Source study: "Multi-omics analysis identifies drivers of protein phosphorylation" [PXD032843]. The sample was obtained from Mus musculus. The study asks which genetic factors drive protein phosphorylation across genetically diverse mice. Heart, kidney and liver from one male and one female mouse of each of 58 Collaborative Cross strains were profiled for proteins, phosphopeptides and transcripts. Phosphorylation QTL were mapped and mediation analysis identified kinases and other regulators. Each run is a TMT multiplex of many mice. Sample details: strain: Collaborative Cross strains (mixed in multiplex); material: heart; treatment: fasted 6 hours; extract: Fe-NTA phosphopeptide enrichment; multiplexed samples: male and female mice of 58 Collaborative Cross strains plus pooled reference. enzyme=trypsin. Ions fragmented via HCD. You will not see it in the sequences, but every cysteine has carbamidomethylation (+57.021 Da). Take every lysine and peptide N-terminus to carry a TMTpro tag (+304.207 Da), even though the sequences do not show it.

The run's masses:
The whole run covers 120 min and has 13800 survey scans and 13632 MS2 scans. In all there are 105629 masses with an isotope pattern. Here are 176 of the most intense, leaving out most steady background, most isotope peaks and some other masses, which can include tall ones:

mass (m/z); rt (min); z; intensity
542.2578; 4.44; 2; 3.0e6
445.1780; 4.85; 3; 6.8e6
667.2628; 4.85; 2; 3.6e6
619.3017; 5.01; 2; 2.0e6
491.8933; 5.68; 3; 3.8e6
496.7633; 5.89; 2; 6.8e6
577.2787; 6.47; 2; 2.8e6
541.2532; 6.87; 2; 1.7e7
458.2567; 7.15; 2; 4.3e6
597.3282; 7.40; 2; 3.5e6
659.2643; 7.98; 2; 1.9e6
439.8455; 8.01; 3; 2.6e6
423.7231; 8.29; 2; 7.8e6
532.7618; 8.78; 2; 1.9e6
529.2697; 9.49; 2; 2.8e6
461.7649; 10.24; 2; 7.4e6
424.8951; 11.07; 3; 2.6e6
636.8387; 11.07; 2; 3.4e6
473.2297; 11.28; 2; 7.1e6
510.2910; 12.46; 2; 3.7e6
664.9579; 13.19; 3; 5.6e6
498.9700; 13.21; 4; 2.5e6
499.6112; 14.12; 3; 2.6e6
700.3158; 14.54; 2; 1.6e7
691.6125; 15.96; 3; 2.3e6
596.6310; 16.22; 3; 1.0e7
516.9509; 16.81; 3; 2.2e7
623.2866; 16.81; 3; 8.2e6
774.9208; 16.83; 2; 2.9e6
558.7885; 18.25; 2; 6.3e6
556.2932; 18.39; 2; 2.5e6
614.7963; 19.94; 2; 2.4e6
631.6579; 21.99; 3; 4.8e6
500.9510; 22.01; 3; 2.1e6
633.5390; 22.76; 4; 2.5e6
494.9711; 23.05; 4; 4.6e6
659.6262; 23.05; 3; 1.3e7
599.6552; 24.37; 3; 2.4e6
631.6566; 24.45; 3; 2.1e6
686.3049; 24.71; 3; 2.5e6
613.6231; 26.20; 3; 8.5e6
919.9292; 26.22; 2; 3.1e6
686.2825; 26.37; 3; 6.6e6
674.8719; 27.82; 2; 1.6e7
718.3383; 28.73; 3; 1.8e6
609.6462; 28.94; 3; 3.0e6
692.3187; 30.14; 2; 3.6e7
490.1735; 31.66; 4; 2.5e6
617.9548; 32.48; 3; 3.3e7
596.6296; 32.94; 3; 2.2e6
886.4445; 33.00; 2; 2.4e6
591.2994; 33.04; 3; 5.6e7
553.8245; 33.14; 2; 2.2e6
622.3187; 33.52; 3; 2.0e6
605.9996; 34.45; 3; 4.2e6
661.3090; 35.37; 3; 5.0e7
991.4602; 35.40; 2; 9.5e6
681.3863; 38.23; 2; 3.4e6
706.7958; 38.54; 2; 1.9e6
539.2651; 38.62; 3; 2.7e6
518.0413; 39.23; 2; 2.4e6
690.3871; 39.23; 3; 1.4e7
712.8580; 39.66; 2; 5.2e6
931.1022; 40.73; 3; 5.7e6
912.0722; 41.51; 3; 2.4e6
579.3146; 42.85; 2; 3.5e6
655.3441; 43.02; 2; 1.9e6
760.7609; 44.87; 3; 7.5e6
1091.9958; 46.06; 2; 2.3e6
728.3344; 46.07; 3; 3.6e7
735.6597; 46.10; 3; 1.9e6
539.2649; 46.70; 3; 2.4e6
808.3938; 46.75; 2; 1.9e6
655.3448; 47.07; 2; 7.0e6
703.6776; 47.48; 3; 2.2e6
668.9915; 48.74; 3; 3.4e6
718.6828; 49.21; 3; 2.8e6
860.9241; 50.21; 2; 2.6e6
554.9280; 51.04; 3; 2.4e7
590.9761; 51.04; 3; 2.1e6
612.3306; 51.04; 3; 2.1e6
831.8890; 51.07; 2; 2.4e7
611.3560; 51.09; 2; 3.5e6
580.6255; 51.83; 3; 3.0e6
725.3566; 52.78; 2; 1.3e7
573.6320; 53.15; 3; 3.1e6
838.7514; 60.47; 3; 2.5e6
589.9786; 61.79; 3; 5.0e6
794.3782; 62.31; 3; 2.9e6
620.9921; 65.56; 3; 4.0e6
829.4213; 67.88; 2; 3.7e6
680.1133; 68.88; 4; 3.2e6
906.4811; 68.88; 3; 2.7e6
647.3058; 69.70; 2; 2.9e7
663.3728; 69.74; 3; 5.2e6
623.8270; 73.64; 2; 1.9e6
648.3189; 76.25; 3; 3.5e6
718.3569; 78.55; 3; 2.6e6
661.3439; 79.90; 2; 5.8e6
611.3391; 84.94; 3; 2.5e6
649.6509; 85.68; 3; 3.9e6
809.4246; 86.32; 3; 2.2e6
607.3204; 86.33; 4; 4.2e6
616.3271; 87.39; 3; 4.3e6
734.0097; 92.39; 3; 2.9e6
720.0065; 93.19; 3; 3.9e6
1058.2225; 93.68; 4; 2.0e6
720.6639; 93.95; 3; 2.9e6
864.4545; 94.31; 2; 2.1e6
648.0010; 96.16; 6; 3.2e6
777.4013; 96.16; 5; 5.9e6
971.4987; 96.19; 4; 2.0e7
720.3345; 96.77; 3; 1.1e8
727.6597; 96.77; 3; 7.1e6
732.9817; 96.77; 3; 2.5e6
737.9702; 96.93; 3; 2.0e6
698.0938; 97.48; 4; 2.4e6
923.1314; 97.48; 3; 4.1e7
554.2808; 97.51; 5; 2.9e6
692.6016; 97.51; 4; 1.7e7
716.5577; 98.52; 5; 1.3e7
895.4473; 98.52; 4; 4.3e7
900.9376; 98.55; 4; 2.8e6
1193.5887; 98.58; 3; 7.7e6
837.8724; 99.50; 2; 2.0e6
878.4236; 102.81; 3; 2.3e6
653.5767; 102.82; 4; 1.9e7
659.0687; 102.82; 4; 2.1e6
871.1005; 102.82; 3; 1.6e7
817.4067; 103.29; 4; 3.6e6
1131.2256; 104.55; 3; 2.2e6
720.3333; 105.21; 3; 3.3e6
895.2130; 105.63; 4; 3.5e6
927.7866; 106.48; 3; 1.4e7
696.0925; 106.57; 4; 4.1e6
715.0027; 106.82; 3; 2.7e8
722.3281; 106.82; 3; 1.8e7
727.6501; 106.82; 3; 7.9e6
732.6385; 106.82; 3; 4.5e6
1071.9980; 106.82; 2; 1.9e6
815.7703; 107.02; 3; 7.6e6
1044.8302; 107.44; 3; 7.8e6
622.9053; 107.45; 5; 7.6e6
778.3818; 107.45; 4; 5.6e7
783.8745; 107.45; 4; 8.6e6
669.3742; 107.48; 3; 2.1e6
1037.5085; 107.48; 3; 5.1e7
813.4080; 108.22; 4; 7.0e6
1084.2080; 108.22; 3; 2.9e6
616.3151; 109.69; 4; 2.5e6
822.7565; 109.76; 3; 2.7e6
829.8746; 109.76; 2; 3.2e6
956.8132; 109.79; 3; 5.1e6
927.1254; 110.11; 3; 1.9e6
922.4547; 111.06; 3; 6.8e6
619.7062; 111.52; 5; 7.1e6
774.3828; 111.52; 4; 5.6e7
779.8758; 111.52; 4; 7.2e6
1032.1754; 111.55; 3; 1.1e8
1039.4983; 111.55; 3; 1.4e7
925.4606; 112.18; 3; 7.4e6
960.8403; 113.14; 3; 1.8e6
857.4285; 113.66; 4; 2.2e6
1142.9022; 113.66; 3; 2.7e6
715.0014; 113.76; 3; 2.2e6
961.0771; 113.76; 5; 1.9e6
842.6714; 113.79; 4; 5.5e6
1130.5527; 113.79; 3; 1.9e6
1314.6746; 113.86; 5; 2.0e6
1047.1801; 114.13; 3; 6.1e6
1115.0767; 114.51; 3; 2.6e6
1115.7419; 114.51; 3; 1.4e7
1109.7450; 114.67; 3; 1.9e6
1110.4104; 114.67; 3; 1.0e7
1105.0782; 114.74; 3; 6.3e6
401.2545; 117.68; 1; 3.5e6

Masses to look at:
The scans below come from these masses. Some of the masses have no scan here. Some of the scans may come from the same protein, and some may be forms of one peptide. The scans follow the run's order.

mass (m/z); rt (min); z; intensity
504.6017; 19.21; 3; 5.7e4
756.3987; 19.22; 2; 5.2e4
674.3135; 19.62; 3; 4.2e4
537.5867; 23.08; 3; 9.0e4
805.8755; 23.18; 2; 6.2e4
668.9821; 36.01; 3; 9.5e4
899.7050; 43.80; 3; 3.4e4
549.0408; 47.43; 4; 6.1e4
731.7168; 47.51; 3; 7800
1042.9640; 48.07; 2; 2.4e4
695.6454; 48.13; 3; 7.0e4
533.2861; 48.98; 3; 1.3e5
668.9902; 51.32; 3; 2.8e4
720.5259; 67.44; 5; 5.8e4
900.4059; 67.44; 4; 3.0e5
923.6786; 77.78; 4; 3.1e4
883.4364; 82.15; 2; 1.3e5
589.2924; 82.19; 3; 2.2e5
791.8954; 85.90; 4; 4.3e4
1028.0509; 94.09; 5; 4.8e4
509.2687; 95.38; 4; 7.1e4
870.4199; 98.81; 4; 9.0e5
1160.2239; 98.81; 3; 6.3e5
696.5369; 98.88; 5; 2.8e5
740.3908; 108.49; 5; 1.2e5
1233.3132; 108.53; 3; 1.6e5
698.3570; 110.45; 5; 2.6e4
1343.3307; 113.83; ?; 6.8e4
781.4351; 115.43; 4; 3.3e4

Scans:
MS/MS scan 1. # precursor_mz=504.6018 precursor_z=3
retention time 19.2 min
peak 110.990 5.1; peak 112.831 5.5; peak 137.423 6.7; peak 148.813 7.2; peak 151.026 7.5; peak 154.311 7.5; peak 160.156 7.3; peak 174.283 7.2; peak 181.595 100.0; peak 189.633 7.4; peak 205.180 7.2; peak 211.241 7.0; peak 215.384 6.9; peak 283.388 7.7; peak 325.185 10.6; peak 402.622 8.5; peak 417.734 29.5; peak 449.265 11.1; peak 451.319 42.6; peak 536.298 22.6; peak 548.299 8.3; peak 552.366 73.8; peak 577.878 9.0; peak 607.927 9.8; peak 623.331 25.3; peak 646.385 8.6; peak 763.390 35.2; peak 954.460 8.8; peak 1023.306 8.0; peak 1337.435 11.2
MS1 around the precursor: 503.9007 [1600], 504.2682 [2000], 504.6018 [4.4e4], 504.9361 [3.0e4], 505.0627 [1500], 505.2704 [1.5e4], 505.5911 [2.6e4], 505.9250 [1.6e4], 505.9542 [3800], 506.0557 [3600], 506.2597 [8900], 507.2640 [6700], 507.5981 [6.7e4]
Explained peaks: 451.319 -> y1 | 552.366 -> y2 | 449.265 -> b2 | 536.298 -> b3 | 623.331 -> b4 | 763.390 -> b6-H3PO4
What it could be: {"GSSSAS(+79.97)VTK": "very high, 98%"}

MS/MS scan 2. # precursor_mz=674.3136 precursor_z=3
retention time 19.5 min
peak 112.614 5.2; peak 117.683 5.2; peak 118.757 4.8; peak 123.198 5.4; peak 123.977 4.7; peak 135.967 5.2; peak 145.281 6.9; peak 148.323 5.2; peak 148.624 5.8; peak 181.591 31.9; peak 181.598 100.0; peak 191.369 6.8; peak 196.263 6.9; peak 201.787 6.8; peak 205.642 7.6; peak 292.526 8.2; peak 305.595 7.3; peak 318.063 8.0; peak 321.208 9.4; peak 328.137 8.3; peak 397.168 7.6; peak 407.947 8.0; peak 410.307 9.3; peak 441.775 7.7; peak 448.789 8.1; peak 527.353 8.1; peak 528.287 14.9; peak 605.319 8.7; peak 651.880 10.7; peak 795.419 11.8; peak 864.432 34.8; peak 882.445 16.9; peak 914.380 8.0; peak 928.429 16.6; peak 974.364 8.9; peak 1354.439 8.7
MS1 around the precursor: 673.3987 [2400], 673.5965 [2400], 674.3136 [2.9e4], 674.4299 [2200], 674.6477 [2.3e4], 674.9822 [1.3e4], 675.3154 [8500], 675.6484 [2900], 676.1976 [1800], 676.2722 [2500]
Explained peaks: 528.287 -> y4 | 795.419 -> b6 | 882.445 -> b7 | 928.429 -> y8-H3PO4 | 605.319 -> b4-H2O | 864.432 -> b7-H2O
What it could be: {"GSSSTASLPM(+15.99)SS(+79.97)PQQR": "moderate, 75%", "GSSSTASLPM(+15.99)S(+79.97)SPQQR": "very low, 15%"}

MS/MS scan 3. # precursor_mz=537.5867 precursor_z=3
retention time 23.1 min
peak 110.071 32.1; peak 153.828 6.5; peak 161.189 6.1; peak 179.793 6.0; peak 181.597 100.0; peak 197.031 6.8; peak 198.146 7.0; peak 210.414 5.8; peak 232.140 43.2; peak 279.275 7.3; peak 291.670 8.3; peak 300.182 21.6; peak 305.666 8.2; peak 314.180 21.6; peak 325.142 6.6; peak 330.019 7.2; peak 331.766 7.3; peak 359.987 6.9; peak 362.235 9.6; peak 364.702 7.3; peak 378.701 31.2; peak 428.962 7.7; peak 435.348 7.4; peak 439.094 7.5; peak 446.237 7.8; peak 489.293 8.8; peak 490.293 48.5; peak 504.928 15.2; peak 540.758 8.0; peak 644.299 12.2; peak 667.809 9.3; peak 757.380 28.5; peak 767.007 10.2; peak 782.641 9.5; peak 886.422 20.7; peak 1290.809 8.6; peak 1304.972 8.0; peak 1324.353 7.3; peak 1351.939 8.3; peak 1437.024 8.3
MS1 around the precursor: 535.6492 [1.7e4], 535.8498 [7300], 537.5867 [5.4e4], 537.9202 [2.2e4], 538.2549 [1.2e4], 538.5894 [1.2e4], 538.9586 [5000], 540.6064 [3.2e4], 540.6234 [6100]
Explained peaks: 232.140 -> y2 | 446.237 -> y4 | 362.235 -> b1 | 490.293 -> b2 | 314.180 -> b3++ | 378.701 -> b4++ | 644.299 -> y6-H3PO4 | 757.380 -> y7-H3PO4 | 886.422 -> y8-H3PO4 | 305.666 -> b3-NH3++ | 504.928 -> precursor-H3PO4+++ | 110.071 -> Imm-H
What it could be: {"GQHELS(+79.97)EVDGR": "very high, 99%"}

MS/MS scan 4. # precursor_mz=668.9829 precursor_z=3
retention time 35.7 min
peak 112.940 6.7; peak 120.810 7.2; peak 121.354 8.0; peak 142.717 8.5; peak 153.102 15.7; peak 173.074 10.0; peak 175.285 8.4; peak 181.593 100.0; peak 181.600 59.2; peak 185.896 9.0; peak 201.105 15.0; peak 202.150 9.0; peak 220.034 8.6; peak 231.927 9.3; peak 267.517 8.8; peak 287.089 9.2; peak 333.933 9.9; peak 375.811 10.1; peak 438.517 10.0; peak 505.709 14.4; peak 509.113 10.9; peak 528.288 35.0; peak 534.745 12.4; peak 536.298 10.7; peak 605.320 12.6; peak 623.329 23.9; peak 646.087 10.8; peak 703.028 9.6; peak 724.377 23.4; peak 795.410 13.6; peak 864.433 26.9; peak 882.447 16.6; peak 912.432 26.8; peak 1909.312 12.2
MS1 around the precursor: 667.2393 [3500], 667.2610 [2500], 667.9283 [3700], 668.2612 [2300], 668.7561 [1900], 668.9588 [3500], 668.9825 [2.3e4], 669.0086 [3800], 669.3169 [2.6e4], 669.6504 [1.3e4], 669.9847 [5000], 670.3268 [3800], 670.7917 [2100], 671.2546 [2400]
Explained peaks: 528.288 -> y4 | 505.709 -> y8++ | 536.298 -> b3 | 623.329 -> b4 | 724.377 -> b5 | 795.410 -> b6 | 882.447 -> b7 | 912.432 -> y8-H3PO4 | 605.320 -> b4-H2O | 864.433 -> b7-H2O
What it could be: {"GSSSTASLPMSS(+79.97)PQQR": "moderate, 75%", "GSSSTASLPMS(+79.97)SPQQR": "very low, 15%"}

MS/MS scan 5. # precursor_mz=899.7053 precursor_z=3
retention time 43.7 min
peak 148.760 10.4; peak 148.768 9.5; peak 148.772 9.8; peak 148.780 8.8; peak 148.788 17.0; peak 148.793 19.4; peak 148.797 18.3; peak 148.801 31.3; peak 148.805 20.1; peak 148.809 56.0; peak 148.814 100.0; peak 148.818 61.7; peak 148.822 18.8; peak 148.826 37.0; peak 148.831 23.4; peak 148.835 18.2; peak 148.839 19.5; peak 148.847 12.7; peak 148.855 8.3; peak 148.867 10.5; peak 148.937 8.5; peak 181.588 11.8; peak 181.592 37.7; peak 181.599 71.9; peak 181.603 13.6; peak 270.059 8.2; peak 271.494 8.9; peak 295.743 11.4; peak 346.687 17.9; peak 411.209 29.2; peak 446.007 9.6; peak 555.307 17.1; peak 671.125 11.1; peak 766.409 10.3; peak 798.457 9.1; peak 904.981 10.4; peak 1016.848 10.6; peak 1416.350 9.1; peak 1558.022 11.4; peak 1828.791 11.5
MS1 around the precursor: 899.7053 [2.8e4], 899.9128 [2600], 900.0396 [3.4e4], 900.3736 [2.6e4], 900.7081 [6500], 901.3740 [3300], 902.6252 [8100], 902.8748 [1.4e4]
Explained peaks: 555.307 -> b2 | 346.687 -> b3++ | 411.209 -> b4++
What it could be: {"SYHEAYEPDY(+79.97)GGGYSPSYDR": "very low, 15%", "SYHEAY(+79.97)EPDYGGGYSPSYDR": "very low, 15%", "SYHEAYEPDYGGGYSPSY(+79.97)DR": "very low, 10%", "SYHEAYEPDYGGGYS(+79.97)PSYDR": "very low, 10%"}

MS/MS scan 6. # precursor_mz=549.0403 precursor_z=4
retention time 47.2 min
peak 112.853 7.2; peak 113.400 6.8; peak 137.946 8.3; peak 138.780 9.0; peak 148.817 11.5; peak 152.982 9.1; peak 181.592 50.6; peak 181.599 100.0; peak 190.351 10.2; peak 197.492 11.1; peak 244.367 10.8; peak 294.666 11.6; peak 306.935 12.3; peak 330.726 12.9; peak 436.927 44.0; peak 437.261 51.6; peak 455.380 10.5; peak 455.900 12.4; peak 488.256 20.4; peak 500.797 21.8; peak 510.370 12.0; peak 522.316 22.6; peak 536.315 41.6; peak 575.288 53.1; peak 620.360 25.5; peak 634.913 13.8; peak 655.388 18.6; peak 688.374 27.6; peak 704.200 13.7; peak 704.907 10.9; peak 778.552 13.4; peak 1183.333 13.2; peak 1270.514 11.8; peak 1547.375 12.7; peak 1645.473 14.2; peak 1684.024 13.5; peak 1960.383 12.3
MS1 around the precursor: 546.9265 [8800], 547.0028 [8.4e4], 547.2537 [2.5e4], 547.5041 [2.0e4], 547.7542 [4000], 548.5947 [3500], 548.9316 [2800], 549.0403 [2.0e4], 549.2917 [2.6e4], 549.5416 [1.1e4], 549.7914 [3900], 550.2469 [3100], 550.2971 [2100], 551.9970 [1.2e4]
Explained peaks: 488.256 -> y5 | 575.288 -> y6 | 688.374 -> y7 | 500.797 -> b8++ | 536.315 -> b9++ | 620.360 -> b11-H3PO4++
What it could be: {"RPAGGSLGAVS(+79.97)PALSGGQAR": "high, 90%"}

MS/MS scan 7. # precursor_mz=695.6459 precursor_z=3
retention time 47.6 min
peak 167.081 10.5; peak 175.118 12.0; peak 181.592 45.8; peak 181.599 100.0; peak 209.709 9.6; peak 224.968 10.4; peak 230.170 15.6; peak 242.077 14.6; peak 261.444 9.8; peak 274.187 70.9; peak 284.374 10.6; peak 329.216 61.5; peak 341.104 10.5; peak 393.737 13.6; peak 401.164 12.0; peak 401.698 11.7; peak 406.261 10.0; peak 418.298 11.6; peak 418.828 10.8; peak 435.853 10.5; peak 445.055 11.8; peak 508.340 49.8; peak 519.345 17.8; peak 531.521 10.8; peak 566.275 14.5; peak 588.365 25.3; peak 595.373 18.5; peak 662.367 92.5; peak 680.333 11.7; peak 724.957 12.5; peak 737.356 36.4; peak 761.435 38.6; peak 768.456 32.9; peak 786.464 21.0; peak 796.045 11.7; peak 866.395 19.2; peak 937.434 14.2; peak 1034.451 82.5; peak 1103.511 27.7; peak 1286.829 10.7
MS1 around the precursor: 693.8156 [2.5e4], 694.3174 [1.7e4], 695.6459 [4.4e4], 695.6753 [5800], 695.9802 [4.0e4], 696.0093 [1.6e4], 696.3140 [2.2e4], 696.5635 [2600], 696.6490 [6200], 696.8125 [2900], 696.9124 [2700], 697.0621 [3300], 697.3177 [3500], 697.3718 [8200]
Explained peaks: 175.118 -> y1 | 274.187 -> y2 | 680.333 -> y5 | 737.356 -> y6 | 866.395 -> y7 | 937.434 -> y8 | 406.261 -> b1 | 519.345 -> b2 | 1103.511 -> y10-H3PO4 | 588.365 -> b3-H3PO4 | 786.464 -> b5-H3PO4
What it could be: {"TLS(+79.97)PTPS(+79.97)AEGYQDVR": "high, 85%", "TLSPT(+79.97)PS(+79.97)AEGYQDVR": "very low, 10%"}

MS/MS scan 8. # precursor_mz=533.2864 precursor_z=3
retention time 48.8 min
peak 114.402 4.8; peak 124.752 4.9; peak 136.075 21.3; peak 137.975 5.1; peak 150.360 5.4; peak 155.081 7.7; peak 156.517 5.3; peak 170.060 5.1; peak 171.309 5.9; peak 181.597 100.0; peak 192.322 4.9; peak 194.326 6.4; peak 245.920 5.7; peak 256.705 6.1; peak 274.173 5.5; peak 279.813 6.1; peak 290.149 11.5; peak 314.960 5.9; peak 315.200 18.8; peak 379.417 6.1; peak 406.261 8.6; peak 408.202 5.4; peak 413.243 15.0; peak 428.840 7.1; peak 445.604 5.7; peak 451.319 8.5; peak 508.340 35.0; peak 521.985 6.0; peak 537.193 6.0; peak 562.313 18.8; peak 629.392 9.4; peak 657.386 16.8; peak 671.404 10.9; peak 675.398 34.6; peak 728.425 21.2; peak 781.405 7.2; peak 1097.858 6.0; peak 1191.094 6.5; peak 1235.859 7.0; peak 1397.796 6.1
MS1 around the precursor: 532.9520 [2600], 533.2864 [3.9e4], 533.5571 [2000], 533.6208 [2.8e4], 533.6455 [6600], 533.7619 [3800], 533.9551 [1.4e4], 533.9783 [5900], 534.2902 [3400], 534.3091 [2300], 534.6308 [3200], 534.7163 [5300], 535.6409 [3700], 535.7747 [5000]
Explained peaks: 451.319 -> y1 | 508.340 -> y2 | 671.404 -> y3 | 728.425 -> y4 | 413.243 -> y5++ | 406.261 -> b1 | 562.313 -> b3-H3PO4 | 675.398 -> b4-H3PO4 | 136.075 -> Imm-Y
What it could be: {"TS(+79.97)SLPGYGK": "low, 55%", "TSS(+79.97)LPGYGK": "low, 45%"}

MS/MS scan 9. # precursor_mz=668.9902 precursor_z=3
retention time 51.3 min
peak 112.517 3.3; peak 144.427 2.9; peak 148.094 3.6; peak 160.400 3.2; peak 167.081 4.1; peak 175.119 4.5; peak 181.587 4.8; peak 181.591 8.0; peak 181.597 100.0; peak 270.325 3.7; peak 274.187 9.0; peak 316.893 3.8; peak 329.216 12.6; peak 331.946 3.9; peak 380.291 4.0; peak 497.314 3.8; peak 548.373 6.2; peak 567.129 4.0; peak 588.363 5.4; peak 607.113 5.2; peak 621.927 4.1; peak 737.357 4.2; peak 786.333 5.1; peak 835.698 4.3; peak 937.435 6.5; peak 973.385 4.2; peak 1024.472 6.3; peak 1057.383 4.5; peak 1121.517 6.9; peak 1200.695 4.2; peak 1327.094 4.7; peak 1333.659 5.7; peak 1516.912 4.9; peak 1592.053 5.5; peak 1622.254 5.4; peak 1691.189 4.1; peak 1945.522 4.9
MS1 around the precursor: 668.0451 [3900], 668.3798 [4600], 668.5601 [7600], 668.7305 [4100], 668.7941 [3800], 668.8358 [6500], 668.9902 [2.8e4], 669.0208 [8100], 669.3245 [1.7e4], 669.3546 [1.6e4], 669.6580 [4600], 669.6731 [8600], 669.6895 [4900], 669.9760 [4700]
Against scan 7, this peptide measures about 79.97 Da lighter. The peaks in common include scan 7's y1, y2, y6 and y8.
Explained peaks: 175.119 -> y1 | 274.187 -> y2 | 737.357 -> y6 | 937.435 -> y8 | 1024.472 -> y9 | 1121.517 -> y10 | 588.363 -> b3-H3PO4
What it could be: {"TLS(+79.97)PTPSAEGYQDVR": "moderate, 80%", "TLSPT(+79.97)PSAEGYQDVR": "very low, 15%", "T(+79.97)LSPTPSAEGYQDVR": "very low, 5%"}

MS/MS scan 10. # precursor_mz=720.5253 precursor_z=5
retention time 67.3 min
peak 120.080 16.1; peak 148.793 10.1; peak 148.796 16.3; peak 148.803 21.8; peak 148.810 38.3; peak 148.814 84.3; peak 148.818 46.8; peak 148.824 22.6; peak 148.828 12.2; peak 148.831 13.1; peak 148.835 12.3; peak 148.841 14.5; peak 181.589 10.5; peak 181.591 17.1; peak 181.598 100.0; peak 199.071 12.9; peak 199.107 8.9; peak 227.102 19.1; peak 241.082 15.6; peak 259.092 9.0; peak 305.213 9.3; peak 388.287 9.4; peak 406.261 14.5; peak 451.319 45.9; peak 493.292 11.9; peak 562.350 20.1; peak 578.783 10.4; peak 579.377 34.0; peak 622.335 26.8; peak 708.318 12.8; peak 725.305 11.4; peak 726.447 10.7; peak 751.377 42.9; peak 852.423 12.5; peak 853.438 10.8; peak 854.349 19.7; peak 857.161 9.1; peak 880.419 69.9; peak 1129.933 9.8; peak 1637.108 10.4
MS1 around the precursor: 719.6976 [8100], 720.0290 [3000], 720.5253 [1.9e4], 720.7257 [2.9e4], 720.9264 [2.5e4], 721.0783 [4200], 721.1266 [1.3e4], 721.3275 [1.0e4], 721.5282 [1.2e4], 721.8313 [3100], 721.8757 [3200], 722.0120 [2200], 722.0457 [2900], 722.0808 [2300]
Explained peaks: 451.319 -> y1 | 579.377 -> y2 | 726.447 -> y3 | 406.261 -> b1 | 493.292 -> b2 | 622.335 -> b3 | 751.377 -> b4 | 880.419 -> b5 | 562.350 -> y2-NH3 | 852.423 -> a5 | 120.080 -> Imm-F | 305.213 -> whole tag
What it could be: {"TSEEEPEPS(+79.97)VSENEEVDAEEANSFQK": "very low, 35%", "TSEEEPEPSVSENEEVDAEEANS(+79.97)FQK": "very low, 35%", "TSEEEPEPSVS(+79.97)ENEEVDAEEANSFQK": "very low, 20%"}

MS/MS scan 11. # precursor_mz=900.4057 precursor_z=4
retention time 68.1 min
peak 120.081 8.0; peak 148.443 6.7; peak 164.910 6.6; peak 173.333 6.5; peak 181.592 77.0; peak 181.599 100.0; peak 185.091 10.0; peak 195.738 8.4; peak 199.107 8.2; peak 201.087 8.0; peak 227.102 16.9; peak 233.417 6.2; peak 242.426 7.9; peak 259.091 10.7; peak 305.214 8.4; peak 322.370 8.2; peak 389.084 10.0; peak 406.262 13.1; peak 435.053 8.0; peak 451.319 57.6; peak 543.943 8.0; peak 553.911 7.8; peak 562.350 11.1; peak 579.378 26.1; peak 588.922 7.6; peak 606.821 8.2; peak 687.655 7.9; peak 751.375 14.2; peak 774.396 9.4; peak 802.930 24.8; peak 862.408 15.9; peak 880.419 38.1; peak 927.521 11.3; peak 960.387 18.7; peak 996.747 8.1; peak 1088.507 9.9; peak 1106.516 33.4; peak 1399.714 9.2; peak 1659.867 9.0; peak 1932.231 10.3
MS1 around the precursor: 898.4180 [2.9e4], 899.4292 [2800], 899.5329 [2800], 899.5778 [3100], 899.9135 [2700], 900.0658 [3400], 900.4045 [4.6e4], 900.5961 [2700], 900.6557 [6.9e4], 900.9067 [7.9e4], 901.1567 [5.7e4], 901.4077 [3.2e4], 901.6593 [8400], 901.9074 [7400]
Explained peaks: 451.319 -> y1 | 579.378 -> y2 | 927.521 -> y5 | 406.262 -> b1 | 751.375 -> b4 | 880.419 -> b5 | 1106.516 -> b7 | 562.350 -> y2-NH3 | 862.408 -> b5-H2O | 1088.507 -> b7-H2O | 120.081 -> Imm-F | 305.214 -> whole tag
What it could be: {"TSEEEPEPS(+79.97)VSENEEVDAEEANSFQK": "low, 50%", "TSEEEPEPSVS(+79.97)ENEEVDAEEANSFQK": "very low, 35%"}

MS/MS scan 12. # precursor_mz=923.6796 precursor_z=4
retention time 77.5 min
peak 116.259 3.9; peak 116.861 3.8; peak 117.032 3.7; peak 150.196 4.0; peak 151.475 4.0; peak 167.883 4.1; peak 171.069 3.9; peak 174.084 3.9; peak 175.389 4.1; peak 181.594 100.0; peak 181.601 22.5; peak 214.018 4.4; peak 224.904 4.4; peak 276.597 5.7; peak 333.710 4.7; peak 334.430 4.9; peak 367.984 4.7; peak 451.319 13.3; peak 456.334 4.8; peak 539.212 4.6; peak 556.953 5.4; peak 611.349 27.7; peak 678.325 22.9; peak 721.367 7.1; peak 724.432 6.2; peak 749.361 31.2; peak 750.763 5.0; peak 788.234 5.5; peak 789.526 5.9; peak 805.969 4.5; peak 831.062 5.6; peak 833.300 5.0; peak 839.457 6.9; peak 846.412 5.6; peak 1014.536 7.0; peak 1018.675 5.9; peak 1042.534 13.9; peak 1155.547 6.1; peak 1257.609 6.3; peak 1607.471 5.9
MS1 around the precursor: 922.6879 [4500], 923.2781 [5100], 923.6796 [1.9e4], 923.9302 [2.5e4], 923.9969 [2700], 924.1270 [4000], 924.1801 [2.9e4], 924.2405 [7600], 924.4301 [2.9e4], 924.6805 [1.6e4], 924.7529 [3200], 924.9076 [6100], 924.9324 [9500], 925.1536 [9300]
Explained peaks: 451.319 -> y1 | 611.349 -> y2 | 724.432 -> y3 | 839.457 -> y4 | 678.325 -> b3 | 749.361 -> b4 | 846.412 -> b5 | 1042.534 -> b7 | 721.367 -> a4 | 1014.536 -> a7
What it could be: {"EEDAPPVPS(+79.97)PTSCTAASGPSLTDNSDICK": "low, 45%", "EEDAPPVPSPTSCTAAS(+79.97)GPSLTDNSDICK": "very low, 10%", "EEDAPPVPSPTS(+79.97)CTAASGPSLTDNSDICK": "very low, 10%", "EEDAPPVPSPTSCTAASGPS(+79.97)LTDNSDICK": "very low, 10%"}

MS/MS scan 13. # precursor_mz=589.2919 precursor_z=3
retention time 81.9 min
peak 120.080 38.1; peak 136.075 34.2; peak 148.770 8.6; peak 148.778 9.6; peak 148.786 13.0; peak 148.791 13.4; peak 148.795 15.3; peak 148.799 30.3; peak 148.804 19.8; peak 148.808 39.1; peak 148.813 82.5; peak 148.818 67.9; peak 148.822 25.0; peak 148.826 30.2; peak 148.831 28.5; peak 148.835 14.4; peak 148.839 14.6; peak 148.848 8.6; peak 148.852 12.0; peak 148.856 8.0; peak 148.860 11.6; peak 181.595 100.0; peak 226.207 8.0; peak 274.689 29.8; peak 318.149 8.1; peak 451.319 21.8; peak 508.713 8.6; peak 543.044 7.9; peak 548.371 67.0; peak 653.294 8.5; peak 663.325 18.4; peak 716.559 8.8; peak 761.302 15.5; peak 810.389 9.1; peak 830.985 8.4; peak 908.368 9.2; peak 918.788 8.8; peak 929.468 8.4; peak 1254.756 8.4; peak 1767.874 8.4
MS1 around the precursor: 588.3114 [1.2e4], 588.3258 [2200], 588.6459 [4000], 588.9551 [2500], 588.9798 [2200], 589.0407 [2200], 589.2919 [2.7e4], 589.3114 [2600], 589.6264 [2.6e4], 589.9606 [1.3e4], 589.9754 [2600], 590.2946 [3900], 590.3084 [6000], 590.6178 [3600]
Explained peaks: 451.319 -> y1 | 548.371 -> y2 | 274.689 -> y2++ | 761.302 -> b4 | 908.368 -> b5 | 663.325 -> b4-H3PO4 | 810.389 -> b5-H3PO4 | 120.080 -> Imm-F | 136.075 -> Imm-Y
What it could be: {"SS(+79.97)SDFFYPK": "low, 45%", "SSS(+79.97)DFFYPK": "very low, 30%", "S(+79.97)SSDFFYPK": "very low, 20%"}

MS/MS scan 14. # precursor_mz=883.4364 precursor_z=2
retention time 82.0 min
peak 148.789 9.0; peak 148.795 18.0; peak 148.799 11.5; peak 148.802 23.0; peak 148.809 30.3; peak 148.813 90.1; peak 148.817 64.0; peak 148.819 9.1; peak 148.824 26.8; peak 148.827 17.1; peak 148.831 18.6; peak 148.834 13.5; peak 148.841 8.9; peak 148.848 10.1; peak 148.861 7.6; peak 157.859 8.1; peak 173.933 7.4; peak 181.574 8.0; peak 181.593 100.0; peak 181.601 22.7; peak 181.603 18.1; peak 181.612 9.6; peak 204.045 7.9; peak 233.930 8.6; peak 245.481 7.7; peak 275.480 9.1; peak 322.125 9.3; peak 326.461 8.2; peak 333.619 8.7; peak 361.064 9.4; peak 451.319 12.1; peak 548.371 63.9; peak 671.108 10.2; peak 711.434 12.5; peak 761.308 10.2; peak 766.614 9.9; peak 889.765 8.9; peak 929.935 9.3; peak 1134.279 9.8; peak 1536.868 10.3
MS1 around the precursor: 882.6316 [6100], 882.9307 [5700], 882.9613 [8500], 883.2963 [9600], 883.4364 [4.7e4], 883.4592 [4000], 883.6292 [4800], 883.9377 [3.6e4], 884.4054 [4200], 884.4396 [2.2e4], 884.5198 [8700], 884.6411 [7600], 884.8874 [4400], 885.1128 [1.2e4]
Explained peaks: 451.319 -> y1 | 548.371 -> y2 | 711.434 -> y3 | 761.308 -> b4
What it could be: {"SSS(+79.97)DFFYPK": "very low, 35%", "SS(+79.97)SDFFYPK": "very low, 30%", "S(+79.97)SSDFFYPK": "very low, 25%"}

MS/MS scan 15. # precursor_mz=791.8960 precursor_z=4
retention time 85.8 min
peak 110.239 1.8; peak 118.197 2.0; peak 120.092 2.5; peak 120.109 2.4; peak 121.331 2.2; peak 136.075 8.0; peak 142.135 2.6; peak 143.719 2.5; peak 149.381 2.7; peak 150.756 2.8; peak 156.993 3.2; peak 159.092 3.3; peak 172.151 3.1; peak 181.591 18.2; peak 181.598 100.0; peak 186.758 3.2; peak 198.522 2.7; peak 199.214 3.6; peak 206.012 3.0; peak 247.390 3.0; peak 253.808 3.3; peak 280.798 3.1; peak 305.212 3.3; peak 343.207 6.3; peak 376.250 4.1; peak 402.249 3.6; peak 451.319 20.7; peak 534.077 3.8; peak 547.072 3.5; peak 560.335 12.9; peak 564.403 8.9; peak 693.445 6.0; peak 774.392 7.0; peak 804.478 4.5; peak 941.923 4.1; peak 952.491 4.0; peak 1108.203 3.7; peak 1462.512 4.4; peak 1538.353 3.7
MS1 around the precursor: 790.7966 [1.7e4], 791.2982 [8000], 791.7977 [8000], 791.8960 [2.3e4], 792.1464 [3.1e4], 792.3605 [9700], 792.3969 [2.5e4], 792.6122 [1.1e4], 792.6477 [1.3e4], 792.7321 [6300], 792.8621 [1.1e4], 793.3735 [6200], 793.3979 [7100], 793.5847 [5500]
Explained peaks: 451.319 -> y1 | 564.403 -> y2 | 693.445 -> y3 | 560.335 -> y7++ | 376.250 -> b1 | 941.923 -> b14++ | 804.478 -> y4-NH3 | 402.249 -> y4-H2O++ | 136.075 -> Imm-Y | 305.212 -> whole tag
What it could be: {"ATT(+79.97)PPNQGRPDS(+79.97)PVYANLQELK": "moderate, 70%", "AT(+79.97)TPPNQGRPDS(+79.97)PVYANLQELK": "very low, 15%", "AT(+79.97)T(+79.97)PPNQGRPDSPVYANLQELK": "very low, 5%"}

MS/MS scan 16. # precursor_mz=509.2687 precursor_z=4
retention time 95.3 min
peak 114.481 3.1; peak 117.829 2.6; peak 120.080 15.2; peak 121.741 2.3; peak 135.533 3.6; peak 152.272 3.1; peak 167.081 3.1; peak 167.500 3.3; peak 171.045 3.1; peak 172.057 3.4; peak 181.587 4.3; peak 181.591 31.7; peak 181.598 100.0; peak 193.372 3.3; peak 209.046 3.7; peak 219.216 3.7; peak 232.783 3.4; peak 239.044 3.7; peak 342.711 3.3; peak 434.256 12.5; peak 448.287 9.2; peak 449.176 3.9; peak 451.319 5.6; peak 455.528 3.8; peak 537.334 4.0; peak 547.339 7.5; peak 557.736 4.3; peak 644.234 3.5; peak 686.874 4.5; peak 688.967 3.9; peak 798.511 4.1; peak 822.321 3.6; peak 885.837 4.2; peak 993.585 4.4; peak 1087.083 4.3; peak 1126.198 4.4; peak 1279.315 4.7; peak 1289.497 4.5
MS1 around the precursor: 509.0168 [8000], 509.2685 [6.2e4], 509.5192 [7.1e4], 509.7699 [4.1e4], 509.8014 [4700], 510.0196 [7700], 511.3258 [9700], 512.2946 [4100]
Explained peaks: 451.319 -> y1 | 798.511 -> y4 | 448.287 -> y5++ | 434.256 -> b1 | 547.339 -> b2 | 120.080 -> Imm-F
What it could be: {"ELFDYS(+79.97)PPLHK": "moderate, 80%", "ELFDY(+79.97)SPPLHK": "very low, 15%"}

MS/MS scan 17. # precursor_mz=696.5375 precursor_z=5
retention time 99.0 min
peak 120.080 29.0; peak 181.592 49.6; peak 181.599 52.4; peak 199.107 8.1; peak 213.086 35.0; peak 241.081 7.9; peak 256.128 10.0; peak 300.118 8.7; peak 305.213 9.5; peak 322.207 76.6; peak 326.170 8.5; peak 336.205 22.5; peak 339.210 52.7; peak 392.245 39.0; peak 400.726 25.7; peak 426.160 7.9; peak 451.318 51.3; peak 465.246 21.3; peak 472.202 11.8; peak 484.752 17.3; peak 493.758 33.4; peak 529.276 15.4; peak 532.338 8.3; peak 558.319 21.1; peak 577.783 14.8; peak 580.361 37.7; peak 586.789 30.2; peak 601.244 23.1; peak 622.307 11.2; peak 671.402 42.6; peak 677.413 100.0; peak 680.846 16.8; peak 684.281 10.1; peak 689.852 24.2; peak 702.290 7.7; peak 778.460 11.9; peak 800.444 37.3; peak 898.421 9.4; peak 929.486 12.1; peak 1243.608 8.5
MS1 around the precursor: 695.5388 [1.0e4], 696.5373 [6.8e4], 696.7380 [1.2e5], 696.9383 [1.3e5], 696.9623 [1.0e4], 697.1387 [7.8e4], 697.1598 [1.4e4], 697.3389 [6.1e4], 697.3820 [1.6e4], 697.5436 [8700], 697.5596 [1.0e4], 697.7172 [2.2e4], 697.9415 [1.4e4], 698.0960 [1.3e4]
Explained peaks: 451.318 -> y1 | 580.361 -> y2 | 677.413 -> y3 | 339.210 -> y3++ | 778.460 -> y4 | 689.852 -> y10++ | 392.245 -> b1 | 898.421 -> b5 | 680.846 -> y10-H2O++ | 558.319 -> b3-H3PO4 | 671.402 -> b4-H3PO4 | 800.444 -> b5-H3PO4 | 929.486 -> b6-H3PO4 | 1243.608 -> b10-H3PO4 | 199.107 -> int. TP | 213.086 -> int. PD | 256.128 -> int. PGT | 300.118 -> int. SPD | 326.170 -> int. PDI | 472.202 -> int. PGTSE | 601.244 -> int. PGTSEE | 120.080 -> Imm-F | 305.213 -> whole tag
What it could be: {"SPS(+79.97)LEEGADAFISSPDIPGTSEETPEK": "high, 85%", "S(+79.97)PSLEEGADAFISSPDIPGTSEETPEK": "very low, 5%"}

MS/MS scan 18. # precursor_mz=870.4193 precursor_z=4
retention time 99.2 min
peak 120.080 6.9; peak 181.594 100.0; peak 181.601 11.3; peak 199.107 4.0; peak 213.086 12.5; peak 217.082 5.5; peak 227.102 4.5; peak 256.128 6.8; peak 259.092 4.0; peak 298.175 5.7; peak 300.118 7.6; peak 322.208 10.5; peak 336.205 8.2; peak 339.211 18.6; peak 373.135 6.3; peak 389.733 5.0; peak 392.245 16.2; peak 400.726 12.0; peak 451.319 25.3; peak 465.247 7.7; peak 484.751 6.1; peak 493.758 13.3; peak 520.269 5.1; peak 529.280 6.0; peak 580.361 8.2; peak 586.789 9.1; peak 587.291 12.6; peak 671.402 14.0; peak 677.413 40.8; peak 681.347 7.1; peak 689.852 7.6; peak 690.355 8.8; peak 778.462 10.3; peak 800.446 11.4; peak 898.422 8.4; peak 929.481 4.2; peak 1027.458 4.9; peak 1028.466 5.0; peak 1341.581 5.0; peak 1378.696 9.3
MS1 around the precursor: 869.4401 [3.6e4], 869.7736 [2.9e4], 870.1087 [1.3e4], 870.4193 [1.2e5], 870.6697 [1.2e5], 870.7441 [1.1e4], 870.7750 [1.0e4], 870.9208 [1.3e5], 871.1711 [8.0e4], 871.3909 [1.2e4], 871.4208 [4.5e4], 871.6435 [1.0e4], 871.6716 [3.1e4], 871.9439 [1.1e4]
The same neutral mass as scan 17, at another charge and at about the same time. Recurring here: scan 17's b1, b5, y1, y2, y3, y3++, y4 and y10++.
Explained peaks: 451.319 -> y1 | 580.361 -> y2 | 677.413 -> y3 | 339.211 -> y3++ | 778.462 -> y4 | 389.733 -> y4++ | 1378.696 -> y10 | 689.852 -> y10++ | 392.245 -> b1 | 898.422 -> b5 | 1027.458 -> b6 | 1341.581 -> b10 | 671.402 -> b4-H3PO4 | 800.446 -> b5-H3PO4 | 929.481 -> b6-H3PO4 | 199.107 -> int. TP | 213.086 -> int. PD | 217.082 -> int. SE | 227.102 -> int. PE | 256.128 -> int. PGT | 259.092 -> int. EE | 300.118 -> int. SPD | 373.135 -> int. EGAD | 120.080 -> Imm-F | 690.355 -> y10++ isotope | 1028.466 -> b6 isotope
What it could be: {"SPS(+79.97)LEEGADAFISSPDIPGTSEETPEK": "high, 85%"}

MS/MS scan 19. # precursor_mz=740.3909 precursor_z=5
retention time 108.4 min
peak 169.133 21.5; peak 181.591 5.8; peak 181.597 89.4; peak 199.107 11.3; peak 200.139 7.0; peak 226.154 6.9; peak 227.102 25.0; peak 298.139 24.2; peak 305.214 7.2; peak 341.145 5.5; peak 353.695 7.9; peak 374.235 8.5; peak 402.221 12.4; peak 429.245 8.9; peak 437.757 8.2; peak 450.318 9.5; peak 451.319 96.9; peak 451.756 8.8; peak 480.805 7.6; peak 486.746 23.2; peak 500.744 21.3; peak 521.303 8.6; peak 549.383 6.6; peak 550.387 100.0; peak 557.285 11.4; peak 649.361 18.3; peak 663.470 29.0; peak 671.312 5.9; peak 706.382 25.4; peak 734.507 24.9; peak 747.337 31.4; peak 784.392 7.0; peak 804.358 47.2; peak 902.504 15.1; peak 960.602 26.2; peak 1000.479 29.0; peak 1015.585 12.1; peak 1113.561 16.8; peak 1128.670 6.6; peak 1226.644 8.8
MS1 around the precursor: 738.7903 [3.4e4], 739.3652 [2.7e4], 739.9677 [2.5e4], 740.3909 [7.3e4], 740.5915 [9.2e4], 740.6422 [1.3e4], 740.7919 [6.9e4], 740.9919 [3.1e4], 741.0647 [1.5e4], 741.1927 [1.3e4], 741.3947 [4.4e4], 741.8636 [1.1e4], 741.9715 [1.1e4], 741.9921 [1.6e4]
Explained peaks: 451.319 -> y1 | 550.387 -> y2 | 663.470 -> y3 | 734.507 -> y4 | 960.602 -> y6 | 480.805 -> y6++ | 747.337 -> b3 | 804.358 -> b4 | 1000.479 -> b6 | 1113.561 -> b7 | 1226.644 -> b8 | 521.303 -> b2-H3PO4 | 649.361 -> b3-H3PO4 | 706.382 -> b4-H3PO4 | 902.504 -> b6-H3PO4 | 1015.585 -> b7-H3PO4 | 1128.670 -> b8-H3PO4 | 199.107 -> int. PE-CO | 227.102 -> int. PE | 298.139 -> int. PEA | 341.145 -> int. ENP | 305.214 -> whole tag
What it could be: {"S(+79.97)FQGPVLIGSAQGGVNIEDVAAENPEAIVK": "high, 90%"}

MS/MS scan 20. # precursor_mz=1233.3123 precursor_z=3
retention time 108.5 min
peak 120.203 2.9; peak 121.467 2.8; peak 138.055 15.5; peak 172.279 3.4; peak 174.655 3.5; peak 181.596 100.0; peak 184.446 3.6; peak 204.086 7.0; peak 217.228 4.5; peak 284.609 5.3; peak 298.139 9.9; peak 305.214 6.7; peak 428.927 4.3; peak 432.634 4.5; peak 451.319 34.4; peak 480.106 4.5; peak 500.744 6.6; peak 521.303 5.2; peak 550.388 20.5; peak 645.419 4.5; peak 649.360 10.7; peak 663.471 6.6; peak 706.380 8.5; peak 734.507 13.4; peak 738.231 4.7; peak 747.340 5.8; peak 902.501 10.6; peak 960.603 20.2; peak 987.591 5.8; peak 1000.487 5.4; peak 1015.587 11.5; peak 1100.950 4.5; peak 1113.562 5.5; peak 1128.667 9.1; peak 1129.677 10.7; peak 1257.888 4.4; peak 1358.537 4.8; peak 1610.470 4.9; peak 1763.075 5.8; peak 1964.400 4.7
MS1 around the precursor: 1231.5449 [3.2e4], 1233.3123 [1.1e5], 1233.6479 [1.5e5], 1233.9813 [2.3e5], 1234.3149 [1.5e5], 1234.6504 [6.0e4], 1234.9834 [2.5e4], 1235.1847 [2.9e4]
Same neutral mass as scan 19, in a different charge state and at about the same time. Shared peaks include that scan's b3, b6, b7, y1, y2, y3, y4 and y6.
Explained peaks: 451.319 -> y1 | 550.388 -> y2 | 663.471 -> y3 | 734.507 -> y4 | 960.603 -> y6 | 747.340 -> b3 | 1000.487 -> b6 | 1113.562 -> b7 | 521.303 -> b2-H3PO4 | 649.360 -> b3-H3PO4 | 706.380 -> b4-H3PO4 | 902.501 -> b6-H3PO4 | 1015.587 -> b7-H3PO4 | 1128.667 -> b8-H3PO4 | 298.139 -> int. PEA | 305.214 -> whole tag | 1129.677 -> b8-H3PO4 isotope
What it could be: {"S(+79.97)FQGPVLIGSAQGGVNIEDVAAENPEAIVK": "high, 90%"}

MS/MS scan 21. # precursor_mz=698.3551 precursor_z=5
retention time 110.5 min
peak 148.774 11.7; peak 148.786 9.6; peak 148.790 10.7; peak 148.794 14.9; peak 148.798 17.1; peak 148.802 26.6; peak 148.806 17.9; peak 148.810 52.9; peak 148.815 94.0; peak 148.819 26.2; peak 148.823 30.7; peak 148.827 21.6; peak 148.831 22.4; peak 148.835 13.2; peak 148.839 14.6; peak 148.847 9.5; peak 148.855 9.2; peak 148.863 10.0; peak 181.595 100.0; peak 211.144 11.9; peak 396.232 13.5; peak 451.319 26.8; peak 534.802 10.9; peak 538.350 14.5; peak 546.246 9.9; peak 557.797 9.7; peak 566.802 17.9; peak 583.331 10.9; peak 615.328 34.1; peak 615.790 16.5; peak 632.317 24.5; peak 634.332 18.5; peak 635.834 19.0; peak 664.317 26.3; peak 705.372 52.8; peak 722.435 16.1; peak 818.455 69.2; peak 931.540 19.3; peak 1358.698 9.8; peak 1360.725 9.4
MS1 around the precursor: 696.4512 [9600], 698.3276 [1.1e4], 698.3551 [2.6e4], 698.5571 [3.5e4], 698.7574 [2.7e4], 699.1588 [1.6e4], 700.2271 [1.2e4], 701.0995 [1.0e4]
Explained peaks: 451.319 -> y1 | 538.350 -> y2 | 722.435 -> y4 | 615.790 -> y8++ | 664.317 -> y9++ | 634.332 -> b3 | 705.372 -> b4 | 818.455 -> b5 | 931.540 -> b6 | 396.232 -> y5-H3PO4++ | 566.802 -> y8-H3PO4++ | 615.328 -> y9-H3PO4++ | 632.317 -> y9-CH4SO++
What it could be: {"EAEALLQSMGLTTDSPIVPPPM(+15.99)S(+79.97)PSSK": "high, 90%"}

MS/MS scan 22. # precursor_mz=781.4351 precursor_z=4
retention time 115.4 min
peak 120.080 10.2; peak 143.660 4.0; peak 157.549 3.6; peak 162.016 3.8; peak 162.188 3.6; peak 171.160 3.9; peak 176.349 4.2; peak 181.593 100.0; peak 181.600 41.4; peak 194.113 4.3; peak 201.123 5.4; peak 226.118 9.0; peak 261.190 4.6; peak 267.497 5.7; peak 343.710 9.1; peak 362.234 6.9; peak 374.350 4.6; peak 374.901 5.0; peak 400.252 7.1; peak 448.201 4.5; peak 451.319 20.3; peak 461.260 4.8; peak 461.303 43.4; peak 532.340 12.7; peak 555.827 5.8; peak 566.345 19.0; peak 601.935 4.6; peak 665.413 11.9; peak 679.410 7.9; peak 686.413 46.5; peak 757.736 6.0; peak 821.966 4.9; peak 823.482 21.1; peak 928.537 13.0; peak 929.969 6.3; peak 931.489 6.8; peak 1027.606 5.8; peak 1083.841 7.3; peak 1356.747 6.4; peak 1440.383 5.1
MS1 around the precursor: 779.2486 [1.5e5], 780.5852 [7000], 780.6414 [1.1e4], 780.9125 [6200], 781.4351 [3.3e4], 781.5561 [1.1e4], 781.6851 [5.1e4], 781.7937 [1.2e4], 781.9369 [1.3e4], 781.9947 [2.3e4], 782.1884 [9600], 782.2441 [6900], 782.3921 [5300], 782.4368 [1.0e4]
Explained peaks: 451.319 -> y1 | 566.345 -> y2 | 665.413 -> y3 | 823.482 -> y5 | 362.234 -> b1 | 461.303 -> b2 | 686.413 -> b4 | 928.537 -> b6 | 1027.606 -> b7 | 120.080 -> Imm-F
What it could be: {"GVPQIEVTFDIDANGILNVSAVDK": "high, 90%"}

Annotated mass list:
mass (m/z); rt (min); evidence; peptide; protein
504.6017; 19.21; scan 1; GSSSAS(+79.97)VTK; Dsg2
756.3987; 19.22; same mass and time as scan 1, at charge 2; GSSSAS(+79.97)VTK; Dsg2
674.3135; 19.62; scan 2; GSSSTASLPM(+15.99)SS(+79.97)PQQR (site uncertain); Popdc1
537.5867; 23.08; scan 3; GQHELS(+79.97)EVDGR; Dsg2
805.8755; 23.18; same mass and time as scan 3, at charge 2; GQHELS(+79.97)EVDGR; Dsg2
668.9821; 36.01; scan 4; GSSSTASLPMSS(+79.97)PQQR (site uncertain); Popdc1
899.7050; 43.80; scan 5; SYHEAYEPDY(+79.97)GGGYSPSYDR (only a guess); Tjp2, if the peptide is right
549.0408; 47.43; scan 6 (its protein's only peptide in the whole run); RPAGGSLGAVS(+79.97)PALSGGQAR; Rab12 (rests on one peptide)
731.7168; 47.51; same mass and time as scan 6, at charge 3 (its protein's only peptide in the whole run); RPAGGSLGAVS(+79.97)PALSGGQAR; Rab12 (rests on one peptide)
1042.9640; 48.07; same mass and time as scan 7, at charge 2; TLS(+79.97)PTPS(+79.97)AEGYQDVR (site uncertain); Ablim1
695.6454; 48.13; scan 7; TLS(+79.97)PTPS(+79.97)AEGYQDVR (site uncertain); Ablim1
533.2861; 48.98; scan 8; TS(+79.97)SLPGYGK (site uncertain); Ablim1
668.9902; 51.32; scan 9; TLS(+79.97)PTPSAEGYQDVR (site uncertain); Ablim1
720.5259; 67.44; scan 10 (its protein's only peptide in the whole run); TSEEEPEPS(+79.97)VSENEEVDAEEANSFQK (site uncertain); Txlnb (rests on one peptide)
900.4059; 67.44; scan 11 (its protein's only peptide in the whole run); TSEEEPEPS(+79.97)VSENEEVDAEEANSFQK (site uncertain); Txlnb (rests on one peptide)
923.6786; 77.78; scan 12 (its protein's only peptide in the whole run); EEDAPPVPS(+79.97)PTSCTAASGPSLTDNSDICK (only a guess); Eif4g3, if the peptide is right (rests on one peptide)
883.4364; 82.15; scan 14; SSS(+79.97)DFFYPK (site uncertain); Ablim1
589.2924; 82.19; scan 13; SS(+79.97)SDFFYPK (site uncertain); Ablim1
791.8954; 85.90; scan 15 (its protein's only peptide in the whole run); ATT(+79.97)PPNQGRPDS(+79.97)PVYANLQELK (site uncertain); Arhgap12 (rests on one peptide)
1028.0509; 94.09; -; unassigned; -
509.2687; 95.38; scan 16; ELFDYS(+79.97)PPLHK (site uncertain); Bclaf1
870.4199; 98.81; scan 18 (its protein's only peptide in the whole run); SPS(+79.97)LEEGADAFISSPDIPGTSEETPEK; Slc43a1 (rests on one peptide)
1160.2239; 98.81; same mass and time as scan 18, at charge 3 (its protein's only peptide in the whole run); SPS(+79.97)LEEGADAFISSPDIPGTSEETPEK; Slc43a1 (rests on one peptide)
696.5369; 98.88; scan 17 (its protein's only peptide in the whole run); SPS(+79.97)LEEGADAFISSPDIPGTSEETPEK (site uncertain); Slc43a1 (rests on one peptide)
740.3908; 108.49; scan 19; S(+79.97)FQGPVLIGSAQGGVNIEDVAAENPEAIVK; Sucla2
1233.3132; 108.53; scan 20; S(+79.97)FQGPVLIGSAQGGVNIEDVAAENPEAIVK; Sucla2
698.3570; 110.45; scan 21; EAEALLQSMGLTTDSPIVPPPM(+15.99)S(+79.97)PSSK; Dync1i2
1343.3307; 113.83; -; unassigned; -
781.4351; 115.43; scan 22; GVPQIEVTFDIDANGILNVSAVDK; Hspa8

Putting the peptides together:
- Scans 1 and 3: 2 peptides of Desmoglein-2 (Dsg2, O55111). These scans cover residues 704-723 of its 1122 residues.
- Scans 7, 8, 9, 13 and 14: 3 peptides of Actin-binding LIM protein 1 (Ablim1, Q8K4G5). These scans cover residues 354-362, 473-487 and 736-744 of its 861 residues.